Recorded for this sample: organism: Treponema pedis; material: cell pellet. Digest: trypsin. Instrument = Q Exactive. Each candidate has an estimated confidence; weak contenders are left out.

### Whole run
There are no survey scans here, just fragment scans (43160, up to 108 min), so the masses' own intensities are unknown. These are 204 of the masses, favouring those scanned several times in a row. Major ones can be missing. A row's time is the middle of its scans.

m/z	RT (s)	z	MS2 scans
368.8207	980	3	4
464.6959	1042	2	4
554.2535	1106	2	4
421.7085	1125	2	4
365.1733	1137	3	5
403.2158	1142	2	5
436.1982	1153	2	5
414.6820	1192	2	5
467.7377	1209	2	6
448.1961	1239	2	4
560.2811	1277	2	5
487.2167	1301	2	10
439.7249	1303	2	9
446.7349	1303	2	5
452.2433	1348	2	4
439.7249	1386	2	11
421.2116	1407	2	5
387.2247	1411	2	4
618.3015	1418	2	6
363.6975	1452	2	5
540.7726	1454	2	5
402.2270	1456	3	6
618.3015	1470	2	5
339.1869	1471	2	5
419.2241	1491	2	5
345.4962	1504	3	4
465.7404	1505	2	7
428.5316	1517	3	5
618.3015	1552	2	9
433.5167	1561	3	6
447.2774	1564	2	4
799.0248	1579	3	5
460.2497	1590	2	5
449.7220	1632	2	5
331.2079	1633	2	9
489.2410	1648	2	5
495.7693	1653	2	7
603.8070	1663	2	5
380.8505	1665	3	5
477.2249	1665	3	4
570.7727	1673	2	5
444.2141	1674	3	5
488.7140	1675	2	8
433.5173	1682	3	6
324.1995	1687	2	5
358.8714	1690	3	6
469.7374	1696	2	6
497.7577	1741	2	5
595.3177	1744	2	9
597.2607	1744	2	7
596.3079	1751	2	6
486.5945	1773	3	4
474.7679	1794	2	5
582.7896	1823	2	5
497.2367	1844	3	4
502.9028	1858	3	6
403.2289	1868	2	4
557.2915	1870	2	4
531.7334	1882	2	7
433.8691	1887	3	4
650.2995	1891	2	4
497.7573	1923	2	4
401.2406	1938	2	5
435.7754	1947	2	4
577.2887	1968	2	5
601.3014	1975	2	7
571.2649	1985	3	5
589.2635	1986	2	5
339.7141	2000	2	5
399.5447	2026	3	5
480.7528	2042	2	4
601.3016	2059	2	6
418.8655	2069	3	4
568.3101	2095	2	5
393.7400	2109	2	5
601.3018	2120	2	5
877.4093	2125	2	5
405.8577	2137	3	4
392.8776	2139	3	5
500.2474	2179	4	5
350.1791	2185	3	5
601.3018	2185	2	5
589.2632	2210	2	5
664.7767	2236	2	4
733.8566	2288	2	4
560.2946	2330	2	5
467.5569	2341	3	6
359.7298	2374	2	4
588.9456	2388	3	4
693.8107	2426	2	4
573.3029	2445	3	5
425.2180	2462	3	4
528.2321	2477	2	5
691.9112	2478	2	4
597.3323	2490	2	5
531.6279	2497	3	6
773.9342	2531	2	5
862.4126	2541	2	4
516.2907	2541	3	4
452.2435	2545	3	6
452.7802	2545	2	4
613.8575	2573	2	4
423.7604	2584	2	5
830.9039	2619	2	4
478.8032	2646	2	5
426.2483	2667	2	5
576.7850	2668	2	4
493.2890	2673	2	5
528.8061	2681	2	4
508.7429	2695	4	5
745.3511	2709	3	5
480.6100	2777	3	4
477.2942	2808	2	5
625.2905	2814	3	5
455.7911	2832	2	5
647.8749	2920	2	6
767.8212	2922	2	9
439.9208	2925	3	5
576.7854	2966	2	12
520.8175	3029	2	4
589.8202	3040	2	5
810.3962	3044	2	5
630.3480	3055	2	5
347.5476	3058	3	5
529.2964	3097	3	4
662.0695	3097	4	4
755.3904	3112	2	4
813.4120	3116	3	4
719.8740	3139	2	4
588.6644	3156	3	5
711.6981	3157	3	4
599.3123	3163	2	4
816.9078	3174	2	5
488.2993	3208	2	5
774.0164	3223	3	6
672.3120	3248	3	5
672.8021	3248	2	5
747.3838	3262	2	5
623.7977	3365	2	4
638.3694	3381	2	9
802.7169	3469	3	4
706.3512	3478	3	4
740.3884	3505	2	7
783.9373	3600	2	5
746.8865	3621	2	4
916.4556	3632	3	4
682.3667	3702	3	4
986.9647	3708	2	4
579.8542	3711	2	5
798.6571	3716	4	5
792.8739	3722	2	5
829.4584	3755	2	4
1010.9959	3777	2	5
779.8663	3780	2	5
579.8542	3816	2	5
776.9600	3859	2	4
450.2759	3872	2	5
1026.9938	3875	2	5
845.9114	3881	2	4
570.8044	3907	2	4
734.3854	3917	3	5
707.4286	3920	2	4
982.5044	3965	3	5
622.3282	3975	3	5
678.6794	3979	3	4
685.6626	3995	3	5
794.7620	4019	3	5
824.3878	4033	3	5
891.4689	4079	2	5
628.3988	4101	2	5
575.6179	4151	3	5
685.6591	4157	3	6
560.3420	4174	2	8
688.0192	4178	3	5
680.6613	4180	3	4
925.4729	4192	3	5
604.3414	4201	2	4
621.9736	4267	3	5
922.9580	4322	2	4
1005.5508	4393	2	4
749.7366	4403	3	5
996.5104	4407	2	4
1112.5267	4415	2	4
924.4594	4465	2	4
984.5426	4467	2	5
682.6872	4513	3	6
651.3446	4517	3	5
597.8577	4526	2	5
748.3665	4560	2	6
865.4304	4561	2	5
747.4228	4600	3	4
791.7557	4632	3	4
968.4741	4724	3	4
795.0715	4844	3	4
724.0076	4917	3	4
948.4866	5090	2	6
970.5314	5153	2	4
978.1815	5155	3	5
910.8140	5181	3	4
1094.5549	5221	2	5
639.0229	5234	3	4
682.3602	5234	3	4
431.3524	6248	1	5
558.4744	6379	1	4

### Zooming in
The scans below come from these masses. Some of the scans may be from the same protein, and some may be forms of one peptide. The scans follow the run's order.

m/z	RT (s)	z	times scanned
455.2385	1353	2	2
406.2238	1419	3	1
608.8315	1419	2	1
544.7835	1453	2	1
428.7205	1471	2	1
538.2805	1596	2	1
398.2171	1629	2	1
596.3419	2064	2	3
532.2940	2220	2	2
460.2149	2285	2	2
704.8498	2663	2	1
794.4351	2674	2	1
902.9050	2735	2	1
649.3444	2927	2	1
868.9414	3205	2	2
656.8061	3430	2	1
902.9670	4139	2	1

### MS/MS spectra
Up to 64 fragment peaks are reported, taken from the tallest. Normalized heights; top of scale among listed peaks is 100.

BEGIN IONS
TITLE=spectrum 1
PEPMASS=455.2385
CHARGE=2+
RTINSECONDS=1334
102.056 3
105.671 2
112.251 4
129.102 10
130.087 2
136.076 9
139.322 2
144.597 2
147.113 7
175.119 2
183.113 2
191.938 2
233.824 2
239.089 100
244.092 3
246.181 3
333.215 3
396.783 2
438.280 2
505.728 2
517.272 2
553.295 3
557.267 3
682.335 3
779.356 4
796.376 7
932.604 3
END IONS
Peak annotations: y1 at 147.113, y2 at 246.181, y3 at 333.215, y5 at 553.295, y6 at 682.335, y7 at 796.376, y1-H2O at 129.102, y1-NH3 at 130.087, y7-NH3 at 779.356, imm E at 102.056, imm Y at 136.076
Assignment: INEGYSVK
Confidence in the match: 0.99
Competing matches: n/a

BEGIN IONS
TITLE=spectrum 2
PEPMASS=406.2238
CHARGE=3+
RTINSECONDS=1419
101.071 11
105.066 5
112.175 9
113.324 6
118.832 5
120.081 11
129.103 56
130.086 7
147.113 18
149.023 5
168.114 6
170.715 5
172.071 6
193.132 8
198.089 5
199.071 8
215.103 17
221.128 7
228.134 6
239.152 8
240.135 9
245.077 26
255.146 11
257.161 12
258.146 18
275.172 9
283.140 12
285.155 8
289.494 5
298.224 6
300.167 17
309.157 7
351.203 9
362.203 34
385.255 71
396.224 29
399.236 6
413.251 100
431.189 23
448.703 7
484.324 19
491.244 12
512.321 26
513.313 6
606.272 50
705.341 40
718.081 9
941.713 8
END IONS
Peak annotations: y1 at 147.113, y2 at 275.172, y3 at 362.203, y4 at 491.244, y5 at 606.272, y6 at 705.341, b3 at 300.167, b4 at 413.251, b5 at 512.321, y1-H2O at 129.103, y1-NH3 at 130.086, y2-H2O at 257.161, y2-NH3 at 258.146, b2-H2O at 168.114, b3-NH3 at 283.140, b4-NH3 at 396.224, a4 at 385.255, a5 at 484.324, int(GN) at 172.071, int(VD) at 215.103, int(NI) at 228.134, int(DE) at 245.077, int(GNI) at 285.155, imm Q at 101.071
Assignment: KGNIVVDESQK
Confidence in the match: 0.99
Competing matches: n/a

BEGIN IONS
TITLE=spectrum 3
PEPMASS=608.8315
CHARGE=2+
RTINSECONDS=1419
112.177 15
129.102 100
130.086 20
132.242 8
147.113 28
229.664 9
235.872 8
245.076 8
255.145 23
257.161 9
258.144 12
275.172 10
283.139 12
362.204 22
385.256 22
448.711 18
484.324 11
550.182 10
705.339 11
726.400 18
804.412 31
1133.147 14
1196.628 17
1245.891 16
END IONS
The same neutral mass as scan 2, at another charge and at about the same time. The peaks in common include scan 2's y1, y2, y3 and y6.
Peak annotations: y1 at 147.113, y2 at 275.172, y3 at 362.204, y6 at 705.339, y7 at 804.412, b7 at 726.400, y1-H2O at 129.102, y1-NH3 at 130.086, y2-H2O at 257.161, y2-NH3 at 258.144, b3-NH3 at 283.139
Assignment: KGNIVVDESQK
Confidence in the match: 0.99
Competing matches: n/a

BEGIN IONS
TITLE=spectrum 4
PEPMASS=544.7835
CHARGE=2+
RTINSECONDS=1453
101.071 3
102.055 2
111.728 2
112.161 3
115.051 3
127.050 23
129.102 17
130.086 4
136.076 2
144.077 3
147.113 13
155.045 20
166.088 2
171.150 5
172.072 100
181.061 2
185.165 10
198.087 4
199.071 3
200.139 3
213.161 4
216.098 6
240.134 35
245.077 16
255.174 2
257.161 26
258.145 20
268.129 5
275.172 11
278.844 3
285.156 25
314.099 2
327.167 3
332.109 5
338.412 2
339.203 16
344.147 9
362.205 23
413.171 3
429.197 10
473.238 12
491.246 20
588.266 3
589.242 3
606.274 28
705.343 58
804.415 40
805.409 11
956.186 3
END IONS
Relative to scan 3, the neutral mass is about 128.10 Da lighter. Recurring here: scan 3's y1, y2, y3, y6 and y7.
Peak annotations: y1 at 147.113, y2 at 275.172, y3 at 362.205, y4 at 491.246, y5 at 606.274, y6 at 705.343, y7 at 804.415, b2 at 172.072, b3 at 285.156, y1-H2O at 129.102, y1-NH3 at 130.086, y2-NH3 at 258.145, y4-H2O at 473.238, y5-H2O at 588.266, y5-NH3 at 589.242, b2-NH3 at 155.045, b3-NH3 at 268.129, a2 at 144.077, a3 at 257.161, int(IV-CO) at 185.165, int(SQ-H2O) at 198.087, int(IV) at 213.161, int(SQ) at 216.098, int(DE) at 245.077, int(DES-H2O) at 314.099, int(DES) at 332.109, int(VDE) at 344.147, imm Q at 101.071, imm E at 102.055
Assignment: GNIVVDESQK
Confidence in the match: 0.99
Competing matches: n/a

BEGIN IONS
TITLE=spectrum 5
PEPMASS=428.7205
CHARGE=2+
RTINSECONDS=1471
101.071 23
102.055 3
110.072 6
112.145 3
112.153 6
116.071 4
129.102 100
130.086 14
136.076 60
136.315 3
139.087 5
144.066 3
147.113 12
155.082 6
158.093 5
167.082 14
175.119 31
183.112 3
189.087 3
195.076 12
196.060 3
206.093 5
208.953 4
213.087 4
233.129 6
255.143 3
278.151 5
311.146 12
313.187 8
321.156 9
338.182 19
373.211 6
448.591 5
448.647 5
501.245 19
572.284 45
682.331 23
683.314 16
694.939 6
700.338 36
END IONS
Peak annotations: y1 at 175.119, y2 at 338.182, y3 at 501.245, y4 at 572.284, y5 at 700.338, y1-NH3 at 158.093, y2-NH3 at 321.156, y5-NH3 at 683.314, b2-H2O at 139.087, a2 at 129.102, imm Q at 101.071, imm Y at 136.076
Assignment: GVQAYYR
Confidence in the match: 0.99
Competing matches: n/a

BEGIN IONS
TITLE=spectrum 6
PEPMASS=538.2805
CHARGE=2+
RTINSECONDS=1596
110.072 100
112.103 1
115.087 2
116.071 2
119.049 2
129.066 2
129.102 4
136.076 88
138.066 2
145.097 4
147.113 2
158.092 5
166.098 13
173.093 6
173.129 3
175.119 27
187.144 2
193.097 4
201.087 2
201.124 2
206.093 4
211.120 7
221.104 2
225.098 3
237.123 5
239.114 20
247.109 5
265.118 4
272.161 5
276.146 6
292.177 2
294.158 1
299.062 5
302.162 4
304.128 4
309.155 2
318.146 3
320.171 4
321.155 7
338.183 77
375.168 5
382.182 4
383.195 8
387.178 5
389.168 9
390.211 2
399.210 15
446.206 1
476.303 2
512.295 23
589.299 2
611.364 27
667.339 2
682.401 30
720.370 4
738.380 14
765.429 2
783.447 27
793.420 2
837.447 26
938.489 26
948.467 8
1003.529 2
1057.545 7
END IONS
Peak annotations: y1 at 175.119, y5 at 667.339, y7 at 837.447, y8 at 938.489, b2 at 239.114, b3 at 338.183, b7 at 738.380, y1-NH3 at 158.092, y2-NH3 at 321.155, b2-H2O at 221.104, b3-H2O at 320.171, b7-H2O at 720.370, a2 at 211.120, int(TV-CO) at 173.129, int(TV) at 201.124, int(TVA) at 272.161, imm H at 110.072, imm Y at 136.076
Assignment: HTVAITDYR
Confidence in the match: 0.99
Competing matches: n/a
Likely co-fragmented peptide: AGYTAVISHR [z=2] - b2 at 129.066, y3 at 399.210, y4 at 512.295, y5 at 611.364, y6 at 682.401, y7 at 783.447, y9 at 1003.529

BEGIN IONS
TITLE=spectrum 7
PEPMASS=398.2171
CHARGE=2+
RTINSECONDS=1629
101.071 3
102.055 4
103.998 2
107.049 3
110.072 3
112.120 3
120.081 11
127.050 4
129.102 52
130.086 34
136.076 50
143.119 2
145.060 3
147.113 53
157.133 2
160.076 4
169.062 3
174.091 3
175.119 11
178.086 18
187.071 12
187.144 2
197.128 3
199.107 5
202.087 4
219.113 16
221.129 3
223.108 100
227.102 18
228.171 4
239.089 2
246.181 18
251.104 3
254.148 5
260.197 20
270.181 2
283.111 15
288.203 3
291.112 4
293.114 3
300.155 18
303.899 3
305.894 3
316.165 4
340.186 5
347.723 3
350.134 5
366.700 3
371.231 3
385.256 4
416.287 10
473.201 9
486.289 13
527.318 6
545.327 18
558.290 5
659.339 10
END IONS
Peak annotations: y1 at 147.113, y2 at 246.181, y4 at 416.287, y5 at 545.327, b2 at 251.104, y1-H2O at 129.102, y1-NH3 at 130.086, y2-H2O at 228.171, y5-H2O at 527.318, a2 at 223.108, int(EG-H2O) at 169.062, int(EG) at 187.071, int(GLV) at 270.181, int(YE) at 293.114, int(EGL) at 300.155, int(YEG) at 350.134, imm E at 102.055, imm Y at 136.076
Assignment: SYEGLVK
Confidence in the match: 0.45
Competing matches: n/a

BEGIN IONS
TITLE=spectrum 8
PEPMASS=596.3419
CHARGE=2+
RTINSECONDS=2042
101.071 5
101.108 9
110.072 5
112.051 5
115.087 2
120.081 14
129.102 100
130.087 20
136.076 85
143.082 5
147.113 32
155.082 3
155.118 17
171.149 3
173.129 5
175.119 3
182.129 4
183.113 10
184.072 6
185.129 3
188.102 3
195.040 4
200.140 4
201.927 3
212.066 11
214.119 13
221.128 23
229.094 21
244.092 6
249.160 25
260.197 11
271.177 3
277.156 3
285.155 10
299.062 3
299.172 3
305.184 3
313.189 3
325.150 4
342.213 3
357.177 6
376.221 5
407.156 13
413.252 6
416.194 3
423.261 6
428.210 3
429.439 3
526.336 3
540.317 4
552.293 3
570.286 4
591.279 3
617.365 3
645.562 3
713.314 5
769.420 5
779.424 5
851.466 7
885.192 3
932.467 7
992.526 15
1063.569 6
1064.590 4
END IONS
Peak annotations: y1 at 147.113, y2 at 260.197, y3 at 423.261, y4 at 552.293, y6 at 779.424, y9 at 992.526, y10 at 1063.569, b2 at 200.140, b3 at 271.177, b4 at 342.213, b5 at 413.252, b6 at 526.336, b8 at 769.420, y1-H2O at 129.102, y1-NH3 at 130.087, b2-H2O at 182.129, b2-NH3 at 183.113, a1 at 101.108, int(AAA) at 214.119, int(AAAA) at 285.155, int(AIN) at 299.172, int(INE) at 357.177, int(NEY) at 407.156, imm Y at 136.076
Assignment: KAAAAINEYLK
Confidence in the match: 0.99
Competing matches: n/a

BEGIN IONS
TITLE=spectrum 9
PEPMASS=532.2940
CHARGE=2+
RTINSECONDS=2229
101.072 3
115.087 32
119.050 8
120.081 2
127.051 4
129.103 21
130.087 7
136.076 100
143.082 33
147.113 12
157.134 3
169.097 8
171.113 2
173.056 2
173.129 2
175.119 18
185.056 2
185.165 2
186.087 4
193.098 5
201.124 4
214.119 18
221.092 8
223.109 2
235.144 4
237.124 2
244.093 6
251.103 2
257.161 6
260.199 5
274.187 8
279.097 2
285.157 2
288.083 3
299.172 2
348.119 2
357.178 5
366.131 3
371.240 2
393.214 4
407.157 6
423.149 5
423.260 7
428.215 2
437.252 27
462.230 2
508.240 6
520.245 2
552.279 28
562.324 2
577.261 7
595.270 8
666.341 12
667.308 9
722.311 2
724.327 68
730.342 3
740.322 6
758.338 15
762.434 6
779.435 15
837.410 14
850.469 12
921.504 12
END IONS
Compared with scan 8, the neutral mass is about 128.10 Da lighter. The peaks in common include scan 8's y1, y2, y3 and y6. Moved by the same mass: that scan's b3 to 143.082 (b2 here), b4 to 214.119 (b3 here), b5 to 285.157 (b4 here).
Peak annotations: y1 at 147.113, y2 at 260.199, y3 at 423.260, y5 at 666.341, y6 at 779.435, y7 at 850.469, y8 at 921.504, b2 at 143.082, b3 at 214.119, b4 at 285.157, y1-H2O at 129.103, y1-NH3 at 130.087, a2 at 115.087, a4 at 257.161, int(NE) at 244.093, int(AIN) at 299.172, int(INE) at 357.178, int(NEY) at 407.157, int(AINE) at 428.215, int(INEY) at 520.245, imm Y at 136.076
Assignment: AAAAINEYLK
Confidence in the match: 0.99
Competing matches: n/a
Likely co-fragmented peptide: KTYDSYLGDDYVR [z=3] - y1 at 175.119, y2 at 274.187, b3 at 393.214, y3 at 437.252, b4 at 508.240, y4 at 552.279, b5 at 595.270, y5 at 667.308, y6 at 724.327, b6 at 758.338, y7 at 837.410

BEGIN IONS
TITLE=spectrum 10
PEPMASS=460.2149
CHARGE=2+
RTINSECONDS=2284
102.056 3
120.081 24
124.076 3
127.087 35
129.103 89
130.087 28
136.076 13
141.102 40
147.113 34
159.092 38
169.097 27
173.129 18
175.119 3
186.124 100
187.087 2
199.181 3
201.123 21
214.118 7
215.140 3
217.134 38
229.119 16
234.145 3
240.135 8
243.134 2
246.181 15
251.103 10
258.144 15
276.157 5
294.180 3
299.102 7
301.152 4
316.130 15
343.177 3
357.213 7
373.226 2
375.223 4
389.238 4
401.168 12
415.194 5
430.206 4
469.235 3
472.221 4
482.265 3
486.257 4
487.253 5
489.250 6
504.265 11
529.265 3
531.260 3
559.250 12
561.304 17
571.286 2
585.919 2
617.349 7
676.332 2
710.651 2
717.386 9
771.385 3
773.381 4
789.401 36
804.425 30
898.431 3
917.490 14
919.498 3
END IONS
Peak annotations: -
Assignment: unknown

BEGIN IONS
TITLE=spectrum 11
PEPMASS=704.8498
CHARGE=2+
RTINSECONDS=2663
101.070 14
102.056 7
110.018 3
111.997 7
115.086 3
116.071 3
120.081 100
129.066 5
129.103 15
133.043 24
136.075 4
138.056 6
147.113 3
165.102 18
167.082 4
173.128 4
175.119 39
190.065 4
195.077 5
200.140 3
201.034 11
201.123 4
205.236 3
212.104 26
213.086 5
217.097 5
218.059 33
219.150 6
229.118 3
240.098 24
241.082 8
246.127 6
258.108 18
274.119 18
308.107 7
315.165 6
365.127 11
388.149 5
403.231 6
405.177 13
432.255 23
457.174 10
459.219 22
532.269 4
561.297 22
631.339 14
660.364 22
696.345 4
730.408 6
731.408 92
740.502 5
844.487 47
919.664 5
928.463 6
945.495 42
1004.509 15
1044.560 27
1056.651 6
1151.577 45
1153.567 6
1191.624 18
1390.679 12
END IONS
Peak annotations: y1 at 175.119, y3 at 403.231, y4 at 532.269, y5 at 631.339, y6 at 730.408, y8 at 945.495, y9 at 1044.560, y10 at 1191.624, b2 at 218.059, b3 at 365.127, y8-NH3 at 928.463, a2 at 190.065, precursor-NH3++ at 696.345, int(VNT) at 315.165, imm E at 102.056, imm F at 120.081, imm C(cam) at 133.043
Assignment: GC[Carbamidomethyl]FVNTVVEVER
Confidence in the match: 0.99
Competing matches: n/a

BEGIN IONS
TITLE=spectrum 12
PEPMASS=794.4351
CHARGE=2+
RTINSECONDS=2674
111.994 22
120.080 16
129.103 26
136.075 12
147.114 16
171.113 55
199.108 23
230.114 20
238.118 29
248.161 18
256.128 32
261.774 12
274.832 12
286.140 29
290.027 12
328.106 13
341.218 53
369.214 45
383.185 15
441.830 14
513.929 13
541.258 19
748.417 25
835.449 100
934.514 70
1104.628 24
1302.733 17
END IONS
Peak annotations: y1 at 147.114, y2 at 248.161, y7 at 748.417, y8 at 835.449, y9 at 934.514, y11 at 1104.628, y13 at 1302.733, b2 at 171.113, b3 at 286.140, b6 at 541.258, y1-H2O at 129.103, int(PT) at 199.108, int(TQ) at 230.114, int(PTG-H2O) at 238.118, int(PTG) at 256.128, int(PTGI) at 369.214
Assignment: IGDPTGIVSGTTQITK
Confidence in the match: 0.99
Competing matches: n/a

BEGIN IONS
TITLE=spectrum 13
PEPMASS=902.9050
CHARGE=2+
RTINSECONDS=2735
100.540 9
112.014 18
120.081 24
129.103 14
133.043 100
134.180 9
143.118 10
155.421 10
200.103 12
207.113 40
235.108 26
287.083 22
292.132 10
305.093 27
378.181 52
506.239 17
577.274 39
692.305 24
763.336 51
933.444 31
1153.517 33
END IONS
Peak annotations: y3 at 378.181, y4 at 506.239, y5 at 577.274, y6 at 692.305, y7 at 763.336, y9 at 933.444, y11 at 1153.517, b2 at 235.108, y1-H2O at 129.103, a2 at 207.113, int(AQ) at 200.103, int(C[Carbamidomethyl]GS-H2O) at 287.083, int(GYA) at 292.132, int(C[Carbamidomethyl]GS) at 305.093, imm F at 120.081, imm C(cam) at 133.043
Assignment: SFC[Carbamidomethyl]GSLGYAVADAQC[Carbamidomethyl]AK
Confidence in the match: 0.99
Competing matches: n/a

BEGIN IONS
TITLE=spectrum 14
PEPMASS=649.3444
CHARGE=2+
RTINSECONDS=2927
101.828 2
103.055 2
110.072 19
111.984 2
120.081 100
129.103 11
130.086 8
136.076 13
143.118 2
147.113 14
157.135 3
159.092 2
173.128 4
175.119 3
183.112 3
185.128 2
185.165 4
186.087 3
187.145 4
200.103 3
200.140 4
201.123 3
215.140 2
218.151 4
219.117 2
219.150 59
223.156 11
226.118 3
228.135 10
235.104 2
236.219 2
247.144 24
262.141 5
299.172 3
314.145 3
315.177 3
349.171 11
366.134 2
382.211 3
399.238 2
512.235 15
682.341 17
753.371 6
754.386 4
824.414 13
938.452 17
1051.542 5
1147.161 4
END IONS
Peak annotations: y1 at 147.113, y2 at 262.141, y3 at 349.171, y4 at 512.235, y6 at 682.341, y7 at 753.371, y8 at 824.414, y9 at 938.452, y10 at 1051.542, b2 at 247.144, y1-H2O at 129.103, y1-NH3 at 130.086, a2 at 219.150, int(NA) at 186.087, int(AAG) at 200.103, int(IN-CO) at 200.140, int(IN) at 228.135, int(INA) at 299.172, int(NAAG) at 314.145, imm F at 120.081, imm Y at 136.076
Assignment: FVINAAGLYSDK
Confidence in the match: 0.99
Competing matches: n/a

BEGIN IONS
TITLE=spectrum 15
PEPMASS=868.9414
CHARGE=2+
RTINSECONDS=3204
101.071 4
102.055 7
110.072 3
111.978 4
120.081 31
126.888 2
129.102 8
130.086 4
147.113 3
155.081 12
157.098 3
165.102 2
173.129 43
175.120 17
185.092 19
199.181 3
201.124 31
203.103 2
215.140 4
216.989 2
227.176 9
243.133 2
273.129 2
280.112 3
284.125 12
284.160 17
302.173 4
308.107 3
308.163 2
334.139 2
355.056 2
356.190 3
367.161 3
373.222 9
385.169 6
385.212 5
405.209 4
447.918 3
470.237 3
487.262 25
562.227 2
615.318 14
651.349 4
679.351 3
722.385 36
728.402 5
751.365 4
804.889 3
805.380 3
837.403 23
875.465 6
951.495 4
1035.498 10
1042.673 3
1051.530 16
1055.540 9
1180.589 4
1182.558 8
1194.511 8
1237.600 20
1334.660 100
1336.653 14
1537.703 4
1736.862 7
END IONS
Peak annotations: y1 at 175.120, y3 at 405.209, y5 at 651.349, y6 at 722.385, y7 at 837.403, y10 at 1180.589, y11 at 1237.600, y12 at 1334.660, b2 at 201.124, b3 at 302.173, b3-H2O at 284.160, b4-H2O at 385.212, a2 at 173.129, precursor at 1736.862, int(PG) at 155.081, int(TT-H2O) at 185.092, int(TT) at 203.103, int(TI) at 215.140, int(PGE) at 284.125, int(DAF) at 334.139, imm E at 102.055, imm F at 120.081
Assignment: TVTTPGETIDAFVTER
Confidence in the match: 0.99
Competing matches: n/a
Likely co-fragmented peptide: IEEVAHAEEEGVEFC[Carbamidomethyl]FLQNPTR [z=3] - b2 at 243.133, y3 at 373.222, y4 at 487.262, y5 at 615.318, y6 at 728.402

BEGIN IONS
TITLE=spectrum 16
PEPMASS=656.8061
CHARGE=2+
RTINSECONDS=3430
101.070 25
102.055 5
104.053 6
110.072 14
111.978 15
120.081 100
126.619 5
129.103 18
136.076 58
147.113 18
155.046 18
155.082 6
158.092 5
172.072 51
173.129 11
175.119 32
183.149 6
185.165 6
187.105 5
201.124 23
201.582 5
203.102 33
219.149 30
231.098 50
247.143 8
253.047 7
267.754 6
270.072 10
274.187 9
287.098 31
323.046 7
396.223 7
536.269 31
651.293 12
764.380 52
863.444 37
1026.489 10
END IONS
Peak annotations: y1 at 175.119, y4 at 536.269, y5 at 651.293, y6 at 764.380, y7 at 863.444, b2 at 172.072, b3 at 287.098, y1-NH3 at 158.092, b2-NH3 at 155.046, b3-NH3 at 270.072, imm M at 104.053, imm Y at 136.076
Assignment: NGDYVLDMVMR
Confidence in the match: 0.99
Competing matches: n/a

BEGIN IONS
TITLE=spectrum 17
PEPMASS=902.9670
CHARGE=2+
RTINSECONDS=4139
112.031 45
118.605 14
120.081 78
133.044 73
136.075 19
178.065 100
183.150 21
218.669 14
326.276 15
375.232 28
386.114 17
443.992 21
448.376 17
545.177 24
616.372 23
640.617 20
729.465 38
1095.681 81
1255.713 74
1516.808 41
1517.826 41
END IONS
Peak annotations: y3 at 375.232, y5 at 616.372, y6 at 729.465, y10 at 1095.681, y11 at 1255.713, y14 at 1516.808, b4-NH3 at 386.114, a1 at 133.044, imm F at 120.081
Assignment: C[Carbamidomethyl]QGGFC[Carbamidomethyl]GPLVLQILSR
Confidence in the match: 0.90
Competing matches: n/a

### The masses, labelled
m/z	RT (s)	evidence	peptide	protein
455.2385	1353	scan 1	INEGYSVK	Oxidoreductase, FAD-dependent (S5ZQ10)
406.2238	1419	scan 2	KGNIVVDESQK	gltA
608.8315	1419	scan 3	KGNIVVDESQK	gltA
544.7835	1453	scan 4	GNIVVDESQK	gltA
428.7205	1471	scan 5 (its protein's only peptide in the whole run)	GVQAYYR	Tetratricopeptide repeat protein (A0A0B7H223) (rests on one peptide)
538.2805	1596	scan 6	HTVAITDYR	citF
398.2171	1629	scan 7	SYEGLVK (only a guess)	Oxidoreductase, FAD-dependent (S5ZQ10), if the peptide is right
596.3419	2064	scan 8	KAAAAINEYLK	gltA
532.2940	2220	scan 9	AAAAINEYLK	gltA
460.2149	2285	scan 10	not assigned	-
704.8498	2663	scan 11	GC[Carbamidomethyl]FVNTVVEVER	citF
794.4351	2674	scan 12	IGDPTGIVSGTTQITK	citF
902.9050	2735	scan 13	SFC[Carbamidomethyl]GSLGYAVADAQC[Carbamidomethyl]AK	citF
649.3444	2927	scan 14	FVINAAGLYSDK	Oxidoreductase, FAD-dependent (S5ZQ10)
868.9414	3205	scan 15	TVTTPGETIDAFVTER	citF
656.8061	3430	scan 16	NGDYVLDMVMR	citF
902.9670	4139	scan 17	C[Carbamidomethyl]QGGFC[Carbamidomethyl]GPLVLQILSR	Oxidoreductase, FAD-dependent (S5ZQ10)

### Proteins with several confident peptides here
- Scans 1, 14 and 17: 3 peptides of Oxidoreductase, FAD-dependent (TPE_2253, S5ZQ10, Treponema pedis). These scans cover residues 174-181, 191-202 and 437-452 of its 480 residues. Scan 7 may belong here too.
- Scans 2, 3, 4, 8 and 9: 4 peptides of Oxidoreductase (gltA, S5ZM04, Treponema pedis). These scans cover residues 455-465 and 493-503 of its 505 residues.
- Scans 6, 11, 12, 13, 15 and 16: 6 peptides of Citrate lyase alpha chain (citF, S5ZWB6, Treponema pedis). These scans cover residues 63-73, 173-198, 209-236 and 417-432 of its 499 residues.